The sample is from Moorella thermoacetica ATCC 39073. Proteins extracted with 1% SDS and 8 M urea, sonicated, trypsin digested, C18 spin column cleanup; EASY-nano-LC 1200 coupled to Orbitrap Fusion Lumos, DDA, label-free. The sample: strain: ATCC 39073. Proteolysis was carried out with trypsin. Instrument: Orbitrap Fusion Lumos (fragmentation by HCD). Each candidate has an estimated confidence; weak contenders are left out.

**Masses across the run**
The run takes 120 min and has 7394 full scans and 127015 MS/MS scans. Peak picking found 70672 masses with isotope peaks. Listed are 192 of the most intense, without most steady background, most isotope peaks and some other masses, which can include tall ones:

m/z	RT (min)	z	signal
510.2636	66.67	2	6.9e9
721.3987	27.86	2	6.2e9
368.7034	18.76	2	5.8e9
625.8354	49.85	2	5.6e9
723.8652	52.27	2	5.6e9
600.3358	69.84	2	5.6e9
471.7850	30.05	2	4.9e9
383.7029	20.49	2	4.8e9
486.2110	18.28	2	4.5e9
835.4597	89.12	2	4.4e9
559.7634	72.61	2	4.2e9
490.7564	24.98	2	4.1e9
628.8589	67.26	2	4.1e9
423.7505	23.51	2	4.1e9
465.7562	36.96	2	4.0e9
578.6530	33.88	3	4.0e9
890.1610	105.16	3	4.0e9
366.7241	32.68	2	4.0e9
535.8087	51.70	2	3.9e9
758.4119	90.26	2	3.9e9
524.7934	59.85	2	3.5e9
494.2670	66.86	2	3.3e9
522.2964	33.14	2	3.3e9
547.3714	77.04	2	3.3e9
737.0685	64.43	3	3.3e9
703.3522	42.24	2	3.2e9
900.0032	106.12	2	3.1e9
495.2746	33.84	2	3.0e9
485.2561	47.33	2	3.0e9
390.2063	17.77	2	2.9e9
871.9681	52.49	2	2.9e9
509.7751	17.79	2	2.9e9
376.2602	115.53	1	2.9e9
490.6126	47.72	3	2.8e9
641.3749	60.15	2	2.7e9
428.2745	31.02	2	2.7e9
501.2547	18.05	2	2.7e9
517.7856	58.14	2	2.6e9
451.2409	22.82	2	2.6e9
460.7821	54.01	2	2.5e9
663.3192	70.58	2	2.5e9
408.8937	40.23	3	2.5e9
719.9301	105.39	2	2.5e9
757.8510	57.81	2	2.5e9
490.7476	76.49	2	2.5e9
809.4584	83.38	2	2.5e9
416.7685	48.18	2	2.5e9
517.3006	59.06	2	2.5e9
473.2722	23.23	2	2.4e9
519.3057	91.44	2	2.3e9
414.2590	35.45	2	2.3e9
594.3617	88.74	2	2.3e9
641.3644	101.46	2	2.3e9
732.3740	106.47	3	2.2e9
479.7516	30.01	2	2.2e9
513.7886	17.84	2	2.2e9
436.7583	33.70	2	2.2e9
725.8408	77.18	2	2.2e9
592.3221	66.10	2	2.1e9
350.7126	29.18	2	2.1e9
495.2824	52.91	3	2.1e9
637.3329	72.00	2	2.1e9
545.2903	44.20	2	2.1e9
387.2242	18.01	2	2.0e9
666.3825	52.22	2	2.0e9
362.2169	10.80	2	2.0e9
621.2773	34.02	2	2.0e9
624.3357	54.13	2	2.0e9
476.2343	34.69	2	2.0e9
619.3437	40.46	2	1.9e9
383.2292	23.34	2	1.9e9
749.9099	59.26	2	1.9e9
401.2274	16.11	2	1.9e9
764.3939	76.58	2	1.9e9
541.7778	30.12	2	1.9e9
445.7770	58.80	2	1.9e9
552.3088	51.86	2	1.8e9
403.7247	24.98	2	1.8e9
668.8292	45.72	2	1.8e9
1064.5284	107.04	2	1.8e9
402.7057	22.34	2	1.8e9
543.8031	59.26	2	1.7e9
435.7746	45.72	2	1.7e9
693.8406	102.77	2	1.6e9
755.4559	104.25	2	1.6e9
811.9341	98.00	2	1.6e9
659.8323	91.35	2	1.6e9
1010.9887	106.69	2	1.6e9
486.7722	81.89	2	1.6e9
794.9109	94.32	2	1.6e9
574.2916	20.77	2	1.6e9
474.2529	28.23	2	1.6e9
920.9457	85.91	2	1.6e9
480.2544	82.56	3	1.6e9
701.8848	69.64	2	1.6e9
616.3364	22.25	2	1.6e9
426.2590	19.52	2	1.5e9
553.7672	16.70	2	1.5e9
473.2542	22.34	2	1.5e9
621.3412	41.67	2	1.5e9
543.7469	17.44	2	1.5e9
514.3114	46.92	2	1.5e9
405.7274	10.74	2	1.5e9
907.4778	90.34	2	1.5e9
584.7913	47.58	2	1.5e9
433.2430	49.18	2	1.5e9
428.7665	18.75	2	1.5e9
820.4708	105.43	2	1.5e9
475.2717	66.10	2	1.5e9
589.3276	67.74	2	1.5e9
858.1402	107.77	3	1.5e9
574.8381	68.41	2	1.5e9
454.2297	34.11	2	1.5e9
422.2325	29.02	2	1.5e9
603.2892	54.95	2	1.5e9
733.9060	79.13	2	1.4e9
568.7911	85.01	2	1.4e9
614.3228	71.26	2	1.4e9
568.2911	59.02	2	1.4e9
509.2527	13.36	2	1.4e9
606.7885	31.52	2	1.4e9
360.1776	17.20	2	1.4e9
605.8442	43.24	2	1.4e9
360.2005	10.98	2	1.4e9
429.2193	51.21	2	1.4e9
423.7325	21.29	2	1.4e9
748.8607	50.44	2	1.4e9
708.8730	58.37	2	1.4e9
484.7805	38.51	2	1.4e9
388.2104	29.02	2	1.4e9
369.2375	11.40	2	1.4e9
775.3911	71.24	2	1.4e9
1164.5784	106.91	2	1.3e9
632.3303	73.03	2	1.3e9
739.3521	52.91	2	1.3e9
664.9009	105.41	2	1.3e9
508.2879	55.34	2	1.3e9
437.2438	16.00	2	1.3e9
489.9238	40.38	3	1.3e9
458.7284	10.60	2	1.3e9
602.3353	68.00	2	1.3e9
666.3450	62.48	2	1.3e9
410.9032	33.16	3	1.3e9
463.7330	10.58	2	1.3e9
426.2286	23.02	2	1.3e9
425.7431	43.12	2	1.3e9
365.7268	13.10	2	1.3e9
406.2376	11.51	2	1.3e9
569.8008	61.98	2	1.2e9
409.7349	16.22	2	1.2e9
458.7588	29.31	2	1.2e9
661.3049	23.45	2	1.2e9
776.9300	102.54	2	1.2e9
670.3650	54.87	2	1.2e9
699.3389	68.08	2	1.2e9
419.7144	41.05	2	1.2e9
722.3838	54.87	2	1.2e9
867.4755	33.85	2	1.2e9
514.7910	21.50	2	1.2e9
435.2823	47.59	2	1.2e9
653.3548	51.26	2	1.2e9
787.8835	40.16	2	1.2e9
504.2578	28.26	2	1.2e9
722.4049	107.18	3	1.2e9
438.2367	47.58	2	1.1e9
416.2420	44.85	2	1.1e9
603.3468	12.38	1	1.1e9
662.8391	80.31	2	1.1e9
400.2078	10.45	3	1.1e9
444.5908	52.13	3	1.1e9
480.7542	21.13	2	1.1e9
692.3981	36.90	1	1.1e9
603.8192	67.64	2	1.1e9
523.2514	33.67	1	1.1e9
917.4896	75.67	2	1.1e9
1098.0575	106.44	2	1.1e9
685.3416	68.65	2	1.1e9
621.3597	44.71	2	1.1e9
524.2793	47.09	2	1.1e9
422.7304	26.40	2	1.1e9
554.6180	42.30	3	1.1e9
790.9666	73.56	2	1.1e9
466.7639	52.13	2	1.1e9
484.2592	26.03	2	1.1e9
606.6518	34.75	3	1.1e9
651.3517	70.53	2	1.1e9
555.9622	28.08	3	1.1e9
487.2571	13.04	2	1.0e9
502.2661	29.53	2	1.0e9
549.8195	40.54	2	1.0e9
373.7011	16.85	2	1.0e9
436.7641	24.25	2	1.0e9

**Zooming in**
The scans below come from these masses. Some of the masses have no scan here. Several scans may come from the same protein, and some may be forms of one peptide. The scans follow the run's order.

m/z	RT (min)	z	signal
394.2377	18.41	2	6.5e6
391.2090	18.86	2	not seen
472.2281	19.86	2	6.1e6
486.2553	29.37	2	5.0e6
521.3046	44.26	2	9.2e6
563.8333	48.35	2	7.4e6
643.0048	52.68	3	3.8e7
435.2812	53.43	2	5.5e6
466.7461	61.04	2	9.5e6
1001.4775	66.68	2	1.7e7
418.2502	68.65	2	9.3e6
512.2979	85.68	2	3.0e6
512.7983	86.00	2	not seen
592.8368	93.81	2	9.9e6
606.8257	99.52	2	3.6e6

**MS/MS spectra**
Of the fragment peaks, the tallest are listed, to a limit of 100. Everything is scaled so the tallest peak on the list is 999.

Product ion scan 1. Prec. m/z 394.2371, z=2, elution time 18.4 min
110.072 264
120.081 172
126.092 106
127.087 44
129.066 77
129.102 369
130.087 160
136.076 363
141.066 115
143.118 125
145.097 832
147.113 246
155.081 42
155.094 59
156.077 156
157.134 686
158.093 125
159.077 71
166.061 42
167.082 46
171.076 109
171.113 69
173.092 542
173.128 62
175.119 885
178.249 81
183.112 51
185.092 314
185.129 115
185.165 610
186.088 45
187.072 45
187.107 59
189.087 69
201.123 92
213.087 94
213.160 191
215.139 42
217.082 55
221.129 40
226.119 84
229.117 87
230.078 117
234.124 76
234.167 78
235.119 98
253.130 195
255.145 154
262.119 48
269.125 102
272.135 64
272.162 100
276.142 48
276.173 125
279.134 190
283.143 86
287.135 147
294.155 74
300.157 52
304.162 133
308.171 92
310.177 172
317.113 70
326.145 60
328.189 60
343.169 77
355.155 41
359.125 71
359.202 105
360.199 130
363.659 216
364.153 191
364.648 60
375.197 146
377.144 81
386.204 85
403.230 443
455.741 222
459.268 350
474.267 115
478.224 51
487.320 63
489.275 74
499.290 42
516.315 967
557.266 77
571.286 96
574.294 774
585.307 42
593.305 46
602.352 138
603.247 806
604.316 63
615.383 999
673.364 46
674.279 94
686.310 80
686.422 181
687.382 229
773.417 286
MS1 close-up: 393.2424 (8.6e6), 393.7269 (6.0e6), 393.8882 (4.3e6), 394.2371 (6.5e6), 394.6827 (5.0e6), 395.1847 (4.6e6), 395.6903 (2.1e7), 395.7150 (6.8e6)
Assignments: y1 (175.119), y2 (304.162), y3 (403.230), y4 (516.315), y5 (615.383), y6 (686.422), b2 (173.092), b3 (272.162), y1-17 (158.093), y2-17 (287.135), y3-17 (386.204), y4-17 (499.290), b2-18 (155.081), a2 (145.097)
Proposed peptide: TAVLVER, 0.99
Likely interfering peptide: VLDVANR, 2+, precursor 393.73. Ions: b2 (213.160), b3 (328.189), y3 (360.199), y4 (459.268), y5 (574.294), y6 (687.382)

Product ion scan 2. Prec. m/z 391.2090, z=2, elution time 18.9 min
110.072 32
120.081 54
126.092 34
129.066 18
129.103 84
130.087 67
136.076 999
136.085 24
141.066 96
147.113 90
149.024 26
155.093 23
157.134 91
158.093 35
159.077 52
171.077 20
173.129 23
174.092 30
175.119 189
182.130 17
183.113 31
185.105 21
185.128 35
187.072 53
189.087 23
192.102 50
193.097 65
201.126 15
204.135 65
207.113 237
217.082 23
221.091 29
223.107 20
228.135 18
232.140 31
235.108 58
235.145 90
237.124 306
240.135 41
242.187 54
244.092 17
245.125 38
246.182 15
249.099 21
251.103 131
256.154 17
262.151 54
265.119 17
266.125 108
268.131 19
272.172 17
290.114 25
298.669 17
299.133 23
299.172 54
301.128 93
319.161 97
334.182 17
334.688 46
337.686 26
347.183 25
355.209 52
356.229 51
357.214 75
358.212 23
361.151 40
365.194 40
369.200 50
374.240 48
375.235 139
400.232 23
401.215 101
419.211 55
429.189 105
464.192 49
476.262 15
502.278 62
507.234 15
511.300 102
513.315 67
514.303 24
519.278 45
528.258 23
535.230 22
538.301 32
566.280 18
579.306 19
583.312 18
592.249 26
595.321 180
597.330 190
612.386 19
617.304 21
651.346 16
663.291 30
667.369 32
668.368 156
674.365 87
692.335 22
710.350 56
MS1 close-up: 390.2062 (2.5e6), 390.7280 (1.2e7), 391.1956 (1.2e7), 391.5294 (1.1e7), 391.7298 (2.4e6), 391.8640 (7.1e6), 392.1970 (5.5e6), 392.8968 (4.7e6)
Assignments: y1 (175.119), y2 (262.151), y3 (375.235), y4 (538.301), y5 (595.321), y2-17 (245.125), y3-17 (358.212), y6-17 (692.335), a2 (158.093), Y immonium (136.076)
Proposed peptide: ANGYLSR selected as M+1, 0.80; or VYSIDGK, 0.15

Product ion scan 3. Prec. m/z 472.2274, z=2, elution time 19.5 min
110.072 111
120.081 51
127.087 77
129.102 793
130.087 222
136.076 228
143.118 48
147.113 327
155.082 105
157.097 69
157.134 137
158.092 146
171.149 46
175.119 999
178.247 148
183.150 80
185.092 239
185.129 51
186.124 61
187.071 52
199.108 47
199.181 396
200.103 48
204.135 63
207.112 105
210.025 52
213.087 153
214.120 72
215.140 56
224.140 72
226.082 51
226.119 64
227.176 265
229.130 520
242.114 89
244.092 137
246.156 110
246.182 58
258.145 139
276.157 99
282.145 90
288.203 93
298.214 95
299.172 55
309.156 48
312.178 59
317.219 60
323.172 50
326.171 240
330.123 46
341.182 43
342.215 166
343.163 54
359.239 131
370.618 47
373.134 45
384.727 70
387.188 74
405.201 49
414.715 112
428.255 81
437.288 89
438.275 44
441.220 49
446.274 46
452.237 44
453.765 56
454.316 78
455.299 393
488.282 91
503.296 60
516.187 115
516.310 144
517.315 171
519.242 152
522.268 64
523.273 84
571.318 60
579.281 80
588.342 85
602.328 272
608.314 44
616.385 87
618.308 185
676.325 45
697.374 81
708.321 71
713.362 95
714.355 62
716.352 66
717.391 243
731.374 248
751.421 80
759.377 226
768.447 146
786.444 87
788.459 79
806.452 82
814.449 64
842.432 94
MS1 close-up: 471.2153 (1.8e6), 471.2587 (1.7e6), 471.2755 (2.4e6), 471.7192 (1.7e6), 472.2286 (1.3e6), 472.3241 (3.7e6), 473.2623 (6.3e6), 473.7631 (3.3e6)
Assignments: y1 (175.119), y2 (288.203), y3 (359.239), y4 (488.282), y5 (602.328), y6 (731.374), y7(2+) (414.715), b2 (213.087), y1-17 (158.092), y3-17 (342.215), y6-18 (713.362), a2 (185.092), int. ENE (373.134)
Proposed peptide: DPENEALR, 0.99

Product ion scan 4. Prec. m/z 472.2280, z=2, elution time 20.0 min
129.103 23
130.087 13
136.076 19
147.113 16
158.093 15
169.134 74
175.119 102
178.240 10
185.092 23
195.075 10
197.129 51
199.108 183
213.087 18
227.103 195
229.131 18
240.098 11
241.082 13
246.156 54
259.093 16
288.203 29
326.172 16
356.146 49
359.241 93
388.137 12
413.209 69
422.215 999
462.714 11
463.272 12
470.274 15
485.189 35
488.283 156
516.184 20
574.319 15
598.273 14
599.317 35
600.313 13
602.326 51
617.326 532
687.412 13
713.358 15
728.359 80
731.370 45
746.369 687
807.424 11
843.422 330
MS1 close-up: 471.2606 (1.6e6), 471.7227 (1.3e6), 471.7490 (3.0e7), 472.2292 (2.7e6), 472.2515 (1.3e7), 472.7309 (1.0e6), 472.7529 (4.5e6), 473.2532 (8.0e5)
The same precursor as scan 3 and at about the same time. Shared peaks include scan 3's b2, y1, y2, y3, y4, y5 and y6.
Assignments: y1 (175.119), y2 (288.203), y3 (359.241), y4 (488.283), y5 (602.326), y6 (731.370), b2 (213.087), y1-17 (158.093), y4-18 (470.274), y6-18 (713.358), b2-18 (195.075), a2 (185.092)
Proposed peptide: DPENEALR, 0.90
Likely interfering peptide: VPEEEIAR, 2+, precursor 471.75. Ions: b2 (197.129), y2 (246.156), b3 (326.172), y5 (617.326), y6 (746.369), y7 (843.422)

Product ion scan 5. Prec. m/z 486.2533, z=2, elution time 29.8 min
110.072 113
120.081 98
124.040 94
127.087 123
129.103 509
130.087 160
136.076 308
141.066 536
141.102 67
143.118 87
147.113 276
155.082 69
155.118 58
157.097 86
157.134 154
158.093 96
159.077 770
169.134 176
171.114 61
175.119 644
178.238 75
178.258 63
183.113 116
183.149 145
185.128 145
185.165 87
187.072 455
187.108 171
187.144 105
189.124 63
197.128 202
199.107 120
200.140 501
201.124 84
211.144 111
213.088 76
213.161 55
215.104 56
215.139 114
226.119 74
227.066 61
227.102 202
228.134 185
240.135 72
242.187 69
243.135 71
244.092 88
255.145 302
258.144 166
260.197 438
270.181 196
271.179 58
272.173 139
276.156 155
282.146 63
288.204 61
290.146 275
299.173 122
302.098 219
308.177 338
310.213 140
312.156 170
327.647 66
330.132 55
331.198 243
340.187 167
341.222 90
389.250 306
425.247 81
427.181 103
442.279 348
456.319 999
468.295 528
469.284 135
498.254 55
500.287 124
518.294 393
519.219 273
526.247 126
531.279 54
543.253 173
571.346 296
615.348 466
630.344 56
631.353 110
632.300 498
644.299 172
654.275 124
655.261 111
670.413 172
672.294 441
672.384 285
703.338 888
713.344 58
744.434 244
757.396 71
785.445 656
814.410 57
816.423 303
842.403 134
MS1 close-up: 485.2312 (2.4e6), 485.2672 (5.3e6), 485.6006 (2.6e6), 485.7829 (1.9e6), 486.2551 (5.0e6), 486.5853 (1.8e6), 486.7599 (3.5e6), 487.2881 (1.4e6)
Assignments: y1 (147.113), y2 (260.197), y4 (456.319), y5 (571.346), y6 (670.413), y7 (785.445), b2 (187.072), b3 (302.098), y1-18 (129.103), y1-17 (130.087), y2-18 (242.187), a2 (159.077), int. PVL (310.213), int. VDP (312.156), int. DVD (330.132), int. DVDP (427.181)
Proposed peptide: GEDVDPVLK, 0.85
Likely interfering peptide: GVIAINDDR, 2+, precursor 486.76. Ions: b2 (157.097), y1 (175.119), b3 (270.181), y2 (290.146), b4 (341.222), y4 (519.219), y5 (632.300), y6 (703.338), y7 (816.423)

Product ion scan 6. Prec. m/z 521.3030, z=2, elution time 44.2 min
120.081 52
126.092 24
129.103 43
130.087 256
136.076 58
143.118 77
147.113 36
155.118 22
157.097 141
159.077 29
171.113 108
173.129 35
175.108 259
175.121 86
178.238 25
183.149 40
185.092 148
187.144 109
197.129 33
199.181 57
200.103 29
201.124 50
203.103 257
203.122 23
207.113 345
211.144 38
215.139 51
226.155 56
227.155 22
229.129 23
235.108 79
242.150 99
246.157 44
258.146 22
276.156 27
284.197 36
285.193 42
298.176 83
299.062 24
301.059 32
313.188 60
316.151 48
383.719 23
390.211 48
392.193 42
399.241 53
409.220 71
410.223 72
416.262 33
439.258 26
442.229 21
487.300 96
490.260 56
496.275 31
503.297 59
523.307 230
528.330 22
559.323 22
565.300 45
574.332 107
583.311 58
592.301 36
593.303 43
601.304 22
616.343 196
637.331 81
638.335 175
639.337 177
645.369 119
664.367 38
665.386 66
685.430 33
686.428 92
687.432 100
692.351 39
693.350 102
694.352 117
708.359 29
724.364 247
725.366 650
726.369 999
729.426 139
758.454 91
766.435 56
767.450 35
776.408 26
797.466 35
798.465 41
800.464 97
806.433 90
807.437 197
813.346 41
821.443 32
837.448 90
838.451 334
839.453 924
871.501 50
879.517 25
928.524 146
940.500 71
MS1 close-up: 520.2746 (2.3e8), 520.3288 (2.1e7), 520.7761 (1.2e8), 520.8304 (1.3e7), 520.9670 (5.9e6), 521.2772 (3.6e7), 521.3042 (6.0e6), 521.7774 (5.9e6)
Assignments: y1 (175.121), y2 (246.157), y4 (416.262), y5 (487.300), y6 (616.343), y7 (729.426), y8 (800.464), y9 (871.501), y10 (928.524), b2 (171.113), b3 (242.150), b4 (313.188), y2-17 (229.129), a2 (143.118), a4 (285.193)
Proposed peptide: IGAALEAAVAR, 0.90
Likely interfering peptide: TTISDIYAR, 2+, precursor 520.28. Ions: b2 (203.103), y3 (409.220), y5 (637.331), y6 (724.364), y7 (837.448)

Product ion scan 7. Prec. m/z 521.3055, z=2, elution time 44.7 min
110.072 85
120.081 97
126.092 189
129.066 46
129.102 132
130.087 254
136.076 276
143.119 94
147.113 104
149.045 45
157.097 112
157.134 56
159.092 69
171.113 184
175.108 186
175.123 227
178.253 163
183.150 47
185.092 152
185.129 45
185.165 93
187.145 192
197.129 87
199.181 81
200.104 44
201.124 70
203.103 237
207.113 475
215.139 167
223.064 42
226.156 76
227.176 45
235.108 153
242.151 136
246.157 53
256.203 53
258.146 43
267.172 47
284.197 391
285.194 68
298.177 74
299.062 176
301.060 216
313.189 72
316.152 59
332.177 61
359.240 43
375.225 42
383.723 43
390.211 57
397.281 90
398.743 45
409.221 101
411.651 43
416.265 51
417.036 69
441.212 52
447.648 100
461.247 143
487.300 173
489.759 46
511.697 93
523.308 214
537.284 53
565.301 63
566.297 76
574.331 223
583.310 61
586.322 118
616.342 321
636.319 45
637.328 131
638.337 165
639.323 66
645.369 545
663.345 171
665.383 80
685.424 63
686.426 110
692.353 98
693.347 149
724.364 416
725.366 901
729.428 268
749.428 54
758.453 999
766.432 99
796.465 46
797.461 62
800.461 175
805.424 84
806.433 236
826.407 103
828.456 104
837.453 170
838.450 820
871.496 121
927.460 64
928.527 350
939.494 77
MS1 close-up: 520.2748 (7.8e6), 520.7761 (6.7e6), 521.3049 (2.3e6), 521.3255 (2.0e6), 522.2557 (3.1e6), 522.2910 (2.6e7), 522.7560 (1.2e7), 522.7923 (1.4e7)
Same precursor as scan 6 and at about the same time. Recurring here: scan 6's y2, y4, y5, y6, y7, y8, y9 and y10.
Assignments: y2 (246.157), y4 (416.265), y5 (487.300), y6 (616.342), y7 (729.428), y8 (800.461), y9 (871.496), y10 (928.527), b2 (171.113), b3 (242.151), b4 (313.189), b9 (796.465), a2 (143.119), a4 (285.194)
Proposed peptide: IGAALEAAVAR, 0.90
Likely interfering peptide: TTISDIYAR, 2+, precursor 520.27. Ions: b2 (203.103), y3 (409.221), y5 (637.328), y6 (724.364), y7 (837.453)

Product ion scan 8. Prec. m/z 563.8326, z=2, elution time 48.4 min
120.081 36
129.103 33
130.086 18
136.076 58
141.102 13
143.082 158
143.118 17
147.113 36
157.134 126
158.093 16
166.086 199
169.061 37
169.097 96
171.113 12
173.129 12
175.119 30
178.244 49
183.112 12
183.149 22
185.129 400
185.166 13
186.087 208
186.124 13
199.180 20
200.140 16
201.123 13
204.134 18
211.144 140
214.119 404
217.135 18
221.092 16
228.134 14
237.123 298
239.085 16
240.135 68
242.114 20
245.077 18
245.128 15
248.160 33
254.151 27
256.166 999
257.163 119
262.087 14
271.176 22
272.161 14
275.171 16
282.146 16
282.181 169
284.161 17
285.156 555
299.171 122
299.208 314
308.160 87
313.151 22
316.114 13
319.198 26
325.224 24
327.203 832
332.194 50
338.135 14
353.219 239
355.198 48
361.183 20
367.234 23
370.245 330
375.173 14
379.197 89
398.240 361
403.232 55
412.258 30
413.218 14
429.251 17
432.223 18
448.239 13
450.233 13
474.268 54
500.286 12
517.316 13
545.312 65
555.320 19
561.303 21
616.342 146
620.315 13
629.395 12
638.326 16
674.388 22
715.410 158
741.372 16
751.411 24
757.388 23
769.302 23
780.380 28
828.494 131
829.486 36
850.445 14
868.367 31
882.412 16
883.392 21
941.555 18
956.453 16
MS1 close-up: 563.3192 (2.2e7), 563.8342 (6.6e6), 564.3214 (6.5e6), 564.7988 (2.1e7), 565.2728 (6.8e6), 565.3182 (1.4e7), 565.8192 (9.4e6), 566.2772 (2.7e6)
Assignments: y1 (147.113), y2 (204.134), y3 (275.171), y4 (332.194), y5 (403.232), y6 (474.268), y8 (616.342), y9 (715.410), y10 (828.494), b2 (186.087), b3 (299.171), b4 (412.258), y1-18 (129.103), y1-17 (130.086), y2-18 (186.124), y3-18 (257.163), b2-17 (169.061), b3-17 (282.146), a2 (158.093), a3 (271.176), precursor-17(2+) (555.320)
Proposed peptide: ANILVAAAAGAGK, 0.60; or ANLLVAAAAGAGK, 0.30

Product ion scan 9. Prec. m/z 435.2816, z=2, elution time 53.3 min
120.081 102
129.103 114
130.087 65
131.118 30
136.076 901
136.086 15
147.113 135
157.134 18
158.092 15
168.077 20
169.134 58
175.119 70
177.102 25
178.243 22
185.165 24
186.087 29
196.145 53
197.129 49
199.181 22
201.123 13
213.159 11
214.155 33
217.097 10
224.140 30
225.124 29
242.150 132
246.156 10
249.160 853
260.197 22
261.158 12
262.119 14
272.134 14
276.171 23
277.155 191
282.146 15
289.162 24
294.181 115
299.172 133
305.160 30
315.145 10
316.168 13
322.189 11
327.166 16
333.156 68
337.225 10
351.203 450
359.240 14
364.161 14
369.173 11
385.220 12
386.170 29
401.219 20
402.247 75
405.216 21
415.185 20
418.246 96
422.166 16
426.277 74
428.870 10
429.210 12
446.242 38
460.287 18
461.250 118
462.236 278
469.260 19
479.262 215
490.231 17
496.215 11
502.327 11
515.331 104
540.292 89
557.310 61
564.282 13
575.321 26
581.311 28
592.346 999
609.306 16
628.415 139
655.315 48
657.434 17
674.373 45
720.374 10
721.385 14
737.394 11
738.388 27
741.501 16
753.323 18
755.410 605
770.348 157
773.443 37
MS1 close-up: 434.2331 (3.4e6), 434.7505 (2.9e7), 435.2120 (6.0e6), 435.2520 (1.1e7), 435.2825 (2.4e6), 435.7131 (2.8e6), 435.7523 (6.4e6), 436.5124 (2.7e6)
Assignments: y1 (175.119), y2 (289.162), y3 (402.247), y4 (515.331), y5 (628.415), y6 (741.501), b2 (242.150), y1-17 (158.092), y2-17 (272.134), y3-17 (385.220), b2-18 (224.140), b2-17 (225.124), b3-18 (337.225), a2 (214.155), precursor-18(2+) (426.277)
Proposed peptide: QLLLLNR, 0.90
Likely interfering peptide: LYLQGFK, 2+, precursor 434.75. Ions: y1 (147.113), b2 (277.155), y2 (294.181), y3 (351.203), y4 (479.262), b5 (575.321), y5 (592.346), y6 (755.410)

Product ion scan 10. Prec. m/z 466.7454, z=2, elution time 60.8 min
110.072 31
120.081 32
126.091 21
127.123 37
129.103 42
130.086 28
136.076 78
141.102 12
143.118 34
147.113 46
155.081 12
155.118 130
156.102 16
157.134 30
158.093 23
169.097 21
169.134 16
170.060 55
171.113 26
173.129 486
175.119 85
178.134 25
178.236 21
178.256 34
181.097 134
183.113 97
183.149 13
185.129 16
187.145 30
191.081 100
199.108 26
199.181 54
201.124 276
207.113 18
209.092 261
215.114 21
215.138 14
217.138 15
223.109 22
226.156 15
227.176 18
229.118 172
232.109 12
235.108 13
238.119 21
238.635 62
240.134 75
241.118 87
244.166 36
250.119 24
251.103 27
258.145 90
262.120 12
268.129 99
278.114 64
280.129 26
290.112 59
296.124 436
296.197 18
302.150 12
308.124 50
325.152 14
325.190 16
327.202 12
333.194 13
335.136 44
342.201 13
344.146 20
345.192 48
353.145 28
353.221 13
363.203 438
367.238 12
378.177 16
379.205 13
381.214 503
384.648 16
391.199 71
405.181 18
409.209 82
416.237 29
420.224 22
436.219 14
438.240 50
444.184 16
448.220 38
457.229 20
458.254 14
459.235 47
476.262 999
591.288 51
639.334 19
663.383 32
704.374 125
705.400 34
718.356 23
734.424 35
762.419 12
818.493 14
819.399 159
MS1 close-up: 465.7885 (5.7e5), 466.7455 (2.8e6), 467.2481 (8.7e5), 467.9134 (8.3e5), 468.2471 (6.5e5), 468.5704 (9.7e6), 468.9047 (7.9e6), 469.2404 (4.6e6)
Assignments: y1 (175.119), y3 (379.205), y4 (476.262), y4(2+) (238.635), y5 (591.288), y6 (704.374), y7 (819.399), b2 (229.118), b3 (342.201), b4 (457.229), y1-17 (158.093), y4-18 (458.254), y4-17 (459.235), a2 (201.124), int. PGF (302.150), int. DLD (344.146), F immonium (120.081)
Proposed peptide: LDLDPGFR, 0.99

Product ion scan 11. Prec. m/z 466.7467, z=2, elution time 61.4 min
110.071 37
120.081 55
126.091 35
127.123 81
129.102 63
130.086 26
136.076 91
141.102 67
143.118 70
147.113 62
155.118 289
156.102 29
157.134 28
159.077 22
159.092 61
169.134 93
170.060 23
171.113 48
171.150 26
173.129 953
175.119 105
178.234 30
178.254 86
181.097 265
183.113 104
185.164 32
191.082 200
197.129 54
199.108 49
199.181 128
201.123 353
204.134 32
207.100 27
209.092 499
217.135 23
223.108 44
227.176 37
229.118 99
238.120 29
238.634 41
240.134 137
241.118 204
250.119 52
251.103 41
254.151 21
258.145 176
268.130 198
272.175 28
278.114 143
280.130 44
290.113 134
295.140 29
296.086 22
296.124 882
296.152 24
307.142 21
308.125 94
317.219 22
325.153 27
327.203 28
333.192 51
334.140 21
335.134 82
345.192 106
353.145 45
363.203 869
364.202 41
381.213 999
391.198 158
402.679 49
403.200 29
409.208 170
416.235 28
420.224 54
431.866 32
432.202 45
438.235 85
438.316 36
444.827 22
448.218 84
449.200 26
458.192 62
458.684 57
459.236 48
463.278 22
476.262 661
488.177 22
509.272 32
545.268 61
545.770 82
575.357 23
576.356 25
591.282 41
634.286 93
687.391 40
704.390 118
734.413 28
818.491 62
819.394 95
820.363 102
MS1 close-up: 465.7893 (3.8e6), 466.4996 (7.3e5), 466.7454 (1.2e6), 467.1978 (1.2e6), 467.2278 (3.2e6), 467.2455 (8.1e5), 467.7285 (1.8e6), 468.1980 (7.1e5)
The same precursor as scan 10. Shared peaks include that scan's b2, y1, y4, y4(2+) and y7.
Assignments: y1 (175.119), y4 (476.262), y4(2+) (238.634), y7 (819.394), b2 (229.118), y4-17 (459.236), a2 (201.123), F immonium (120.081)
Proposed peptide: LDLDPGFR, 0.90

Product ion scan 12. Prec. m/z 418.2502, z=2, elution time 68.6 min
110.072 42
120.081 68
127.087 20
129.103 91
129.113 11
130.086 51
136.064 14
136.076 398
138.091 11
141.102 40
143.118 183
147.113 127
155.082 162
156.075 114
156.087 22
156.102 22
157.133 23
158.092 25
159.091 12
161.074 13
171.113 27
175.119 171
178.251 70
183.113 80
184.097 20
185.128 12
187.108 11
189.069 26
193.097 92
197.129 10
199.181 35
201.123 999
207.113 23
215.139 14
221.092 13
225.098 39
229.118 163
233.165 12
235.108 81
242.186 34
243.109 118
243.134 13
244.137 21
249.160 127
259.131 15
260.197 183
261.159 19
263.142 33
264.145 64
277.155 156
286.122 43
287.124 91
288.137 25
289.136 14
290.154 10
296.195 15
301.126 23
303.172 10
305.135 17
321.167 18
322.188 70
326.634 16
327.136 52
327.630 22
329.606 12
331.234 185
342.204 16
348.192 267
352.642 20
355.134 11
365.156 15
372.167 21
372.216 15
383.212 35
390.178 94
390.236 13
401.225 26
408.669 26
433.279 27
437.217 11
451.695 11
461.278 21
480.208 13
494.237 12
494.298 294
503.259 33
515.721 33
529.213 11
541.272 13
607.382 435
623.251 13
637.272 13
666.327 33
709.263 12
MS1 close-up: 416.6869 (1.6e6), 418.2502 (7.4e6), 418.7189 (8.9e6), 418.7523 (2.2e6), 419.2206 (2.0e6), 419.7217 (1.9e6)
Assignments: y1 (147.113), y2 (260.197), y3 (331.234), y4 (494.298), y5 (607.382), b2 (229.118), b3 (342.204), y1-18 (129.103), y1-17 (130.086), y2-18 (242.186), a2 (201.123), int. AL-28 (157.133), int. AL (185.128), int. YA-28 (207.113), int. YA (235.108), int. LY-28 (249.160), int. LY (277.155), int. LYA (348.192), int. LLY (390.236), int. LLYA (461.278), Y immonium (136.076)
Proposed peptide: DLLYALK, 0.75

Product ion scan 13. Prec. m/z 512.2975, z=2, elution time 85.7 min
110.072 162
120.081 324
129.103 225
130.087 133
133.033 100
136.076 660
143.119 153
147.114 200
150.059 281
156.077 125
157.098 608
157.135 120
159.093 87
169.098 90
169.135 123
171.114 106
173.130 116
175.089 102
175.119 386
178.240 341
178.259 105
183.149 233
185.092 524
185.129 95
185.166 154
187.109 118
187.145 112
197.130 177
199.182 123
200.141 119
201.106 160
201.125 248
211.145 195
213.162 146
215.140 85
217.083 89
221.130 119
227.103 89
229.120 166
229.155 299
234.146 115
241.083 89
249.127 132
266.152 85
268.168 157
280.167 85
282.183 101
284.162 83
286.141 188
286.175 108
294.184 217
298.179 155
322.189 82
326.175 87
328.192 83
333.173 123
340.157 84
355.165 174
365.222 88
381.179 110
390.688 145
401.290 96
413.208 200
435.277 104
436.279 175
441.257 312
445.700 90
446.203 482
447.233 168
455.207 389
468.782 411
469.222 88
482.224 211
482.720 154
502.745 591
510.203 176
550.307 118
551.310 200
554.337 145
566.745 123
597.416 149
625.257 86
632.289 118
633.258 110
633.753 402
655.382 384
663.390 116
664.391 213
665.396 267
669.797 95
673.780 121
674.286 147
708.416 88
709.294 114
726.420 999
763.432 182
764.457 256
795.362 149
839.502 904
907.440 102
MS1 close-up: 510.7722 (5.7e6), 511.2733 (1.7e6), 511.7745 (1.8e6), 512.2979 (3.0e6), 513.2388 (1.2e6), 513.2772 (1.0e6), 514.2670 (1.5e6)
Assignments: y1 (147.114), y2 (294.184), y3 (441.257), y4 (554.337), y5 (655.382), y5(2+) (328.192), y6 (726.420), y7 (839.502), y8(2+) (468.782), b2 (185.092), b3 (298.179), y1-18 (129.103), y1-17 (130.087), y6-18 (708.416), b3-18 (280.167), a2 (157.098), int. LAT-18 (268.168), int. PLA (282.183), int. LAT (286.175), F immonium (120.081)
Proposed peptide: SPLATIFFK, 0.99

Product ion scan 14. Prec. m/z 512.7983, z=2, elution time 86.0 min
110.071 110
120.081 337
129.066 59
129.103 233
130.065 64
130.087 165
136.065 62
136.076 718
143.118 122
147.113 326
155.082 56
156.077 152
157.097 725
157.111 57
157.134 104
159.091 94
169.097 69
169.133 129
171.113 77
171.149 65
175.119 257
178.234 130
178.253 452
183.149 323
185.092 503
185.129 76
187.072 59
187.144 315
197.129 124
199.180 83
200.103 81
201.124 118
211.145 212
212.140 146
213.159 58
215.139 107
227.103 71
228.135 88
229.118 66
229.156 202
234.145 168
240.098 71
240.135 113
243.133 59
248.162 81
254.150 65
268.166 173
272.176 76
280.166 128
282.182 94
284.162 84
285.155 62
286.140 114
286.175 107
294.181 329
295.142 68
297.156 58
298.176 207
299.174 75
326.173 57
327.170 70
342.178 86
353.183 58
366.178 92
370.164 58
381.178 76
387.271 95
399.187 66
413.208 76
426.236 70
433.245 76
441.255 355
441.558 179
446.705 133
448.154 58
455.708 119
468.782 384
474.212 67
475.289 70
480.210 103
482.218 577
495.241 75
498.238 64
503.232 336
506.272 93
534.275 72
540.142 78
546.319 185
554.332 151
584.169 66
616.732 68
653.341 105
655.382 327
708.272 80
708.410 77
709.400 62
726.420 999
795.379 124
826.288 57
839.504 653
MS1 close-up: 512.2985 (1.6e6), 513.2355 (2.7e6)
Assignments: y1 (147.113), y2 (294.181), y4 (554.332), y5 (655.382), y6 (726.420), y7 (839.504), y8(2+) (468.782), b2 (185.092), b3 (298.176), y1-18 (129.103), y1-17 (130.087), y6-18 (708.410), b3-18 (280.166), a2 (157.097), int. LAT-18 (268.166), int. PLA (282.182), int. LAT (286.175), int. ATIF (433.245), F immonium (120.081)
Proposed peptide: SPLATIFFK selected as M+1, 0.99

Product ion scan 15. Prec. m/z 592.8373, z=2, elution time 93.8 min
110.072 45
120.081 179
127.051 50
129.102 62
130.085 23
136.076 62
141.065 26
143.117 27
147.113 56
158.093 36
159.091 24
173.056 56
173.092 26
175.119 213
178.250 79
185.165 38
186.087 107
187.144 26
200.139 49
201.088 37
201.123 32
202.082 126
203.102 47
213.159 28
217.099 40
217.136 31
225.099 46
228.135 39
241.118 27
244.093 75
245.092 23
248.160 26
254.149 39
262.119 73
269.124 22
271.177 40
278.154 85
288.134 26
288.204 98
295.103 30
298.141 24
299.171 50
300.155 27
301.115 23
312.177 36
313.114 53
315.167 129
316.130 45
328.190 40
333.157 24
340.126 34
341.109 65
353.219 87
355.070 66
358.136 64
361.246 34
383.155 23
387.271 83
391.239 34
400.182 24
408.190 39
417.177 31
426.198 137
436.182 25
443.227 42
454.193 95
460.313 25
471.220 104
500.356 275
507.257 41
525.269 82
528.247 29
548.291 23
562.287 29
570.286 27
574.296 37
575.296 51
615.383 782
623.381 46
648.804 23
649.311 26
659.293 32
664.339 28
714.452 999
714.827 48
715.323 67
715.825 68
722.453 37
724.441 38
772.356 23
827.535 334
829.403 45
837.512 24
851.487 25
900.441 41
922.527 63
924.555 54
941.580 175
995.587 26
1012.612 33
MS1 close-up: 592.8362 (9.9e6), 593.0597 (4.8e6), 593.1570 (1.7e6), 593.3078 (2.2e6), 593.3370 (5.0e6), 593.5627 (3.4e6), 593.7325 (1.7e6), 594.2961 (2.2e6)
Assignments: y1 (175.119), y2 (288.204), y3 (387.271), y4 (500.356), y5 (615.383), y6 (714.452), y7 (827.535), y8 (941.580), y9 (1012.612), b2 (173.056), b3 (244.093), b4 (358.136), b5 (471.220), b6 (570.286), y1-17 (158.093), y2-17 (271.177), y8-17 (924.555), y9-17 (995.587), b4-18 (340.126), b4-17 (341.109), b5-17 (454.193), a5 (443.227), int. LV-28 (185.165), int. AN (186.087), int. NL-28 (200.139), int. LV (213.159), int. NL (228.135), int. ANL (299.171), int. DAN (301.115), int. LVD (328.190)
Proposed peptide: GDANLVDLVLR, 0.99
Likely interfering peptide: FNAEVYVLTK, 2+, precursor 592.32. Ions: y1 (147.113), y2 (248.160), b2 (262.119), b3 (333.157), y3 (361.246), y4 (460.313), y5 (623.381), y7 (851.487), y8 (922.527)

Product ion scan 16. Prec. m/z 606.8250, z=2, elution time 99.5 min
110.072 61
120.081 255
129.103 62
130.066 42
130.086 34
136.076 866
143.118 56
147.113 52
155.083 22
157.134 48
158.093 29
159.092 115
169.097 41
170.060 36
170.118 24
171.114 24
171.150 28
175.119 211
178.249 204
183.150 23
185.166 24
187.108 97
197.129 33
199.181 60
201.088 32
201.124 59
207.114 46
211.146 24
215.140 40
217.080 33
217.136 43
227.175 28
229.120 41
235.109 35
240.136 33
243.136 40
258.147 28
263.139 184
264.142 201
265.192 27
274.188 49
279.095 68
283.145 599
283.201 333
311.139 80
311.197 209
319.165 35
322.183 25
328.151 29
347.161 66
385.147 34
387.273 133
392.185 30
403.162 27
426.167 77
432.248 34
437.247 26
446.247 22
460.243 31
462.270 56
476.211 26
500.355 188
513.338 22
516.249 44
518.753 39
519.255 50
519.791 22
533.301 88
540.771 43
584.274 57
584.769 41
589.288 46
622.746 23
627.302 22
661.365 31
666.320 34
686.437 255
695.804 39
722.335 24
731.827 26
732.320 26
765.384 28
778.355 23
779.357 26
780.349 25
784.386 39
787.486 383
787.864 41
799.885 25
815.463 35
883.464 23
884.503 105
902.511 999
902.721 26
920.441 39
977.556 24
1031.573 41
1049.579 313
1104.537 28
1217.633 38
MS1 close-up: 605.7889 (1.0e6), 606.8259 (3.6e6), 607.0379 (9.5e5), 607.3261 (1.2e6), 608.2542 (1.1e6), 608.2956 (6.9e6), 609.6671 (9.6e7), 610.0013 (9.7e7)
Assignments: y1 (175.119), y2 (274.188), y3 (387.273), y4 (500.355), y5 (686.437), y6 (787.486), y7 (902.511), y8 (1049.579), b2 (311.139), b3 (426.167), y1-17 (158.093), y7-18 (884.503), y8-18 (1031.573), a2 (283.145), int. IL-28 (199.181), int. DT (217.080), int. IL (227.175), int. DTW (403.162), int. DTWI (516.249), F immonium (120.081), Y immonium (136.076), W immonium (159.092)
Proposed peptide: YFDTWILVR, 0.99

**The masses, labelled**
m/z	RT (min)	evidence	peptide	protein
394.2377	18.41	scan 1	TAVLVER	addA
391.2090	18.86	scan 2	ANGYLSR selected as M+1 (uncertain)	Xylose transport system permease protein XylH (Q2RGX3), if the peptide is right
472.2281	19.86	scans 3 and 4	DPENEALR	addA
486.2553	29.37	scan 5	GEDVDPVLK	addA
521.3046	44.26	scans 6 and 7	IGAALEAAVAR	addA
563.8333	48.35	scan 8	ANILVAAAAGAGK (I or L uncertain)	addA
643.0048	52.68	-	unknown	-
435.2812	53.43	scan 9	QLLLLNR	addA
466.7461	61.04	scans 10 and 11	LDLDPGFR	addA
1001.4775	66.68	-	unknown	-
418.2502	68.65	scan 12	DLLYALK (uncertain)	addA, if the peptide is right
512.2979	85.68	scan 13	SPLATIFFK	Phosphoesterase, PA-phosphatase related protein (Q2RIS3)
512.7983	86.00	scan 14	SPLATIFFK selected as M+1	Phosphoesterase, PA-phosphatase related protein (Q2RIS3)
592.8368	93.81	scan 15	GDANLVDLVLR	addA
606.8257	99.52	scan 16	YFDTWILVR	Phosphoesterase, PA-phosphatase related protein (Q2RIS3)

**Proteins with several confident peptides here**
- Scans 1, 3, 4, 5, 6, 7, 8, 9, 10, 11 and 15: 8 peptides of ATP-dependent helicase/nuclease subunit A (addA, Q2RL77). These scans cover residues 22-41, 75-93, 95-101, 122-129, 172-182 and 295-303 of its 1405 residues. Scan 12 may belong here too.
- Scans 13, 14 and 16: 2 peptides of Phosphoesterase, PA-phosphatase related protein (Moth_1353, Q2RIS3). These scans cover residues 32-40 and 46-54 of its 201 residues.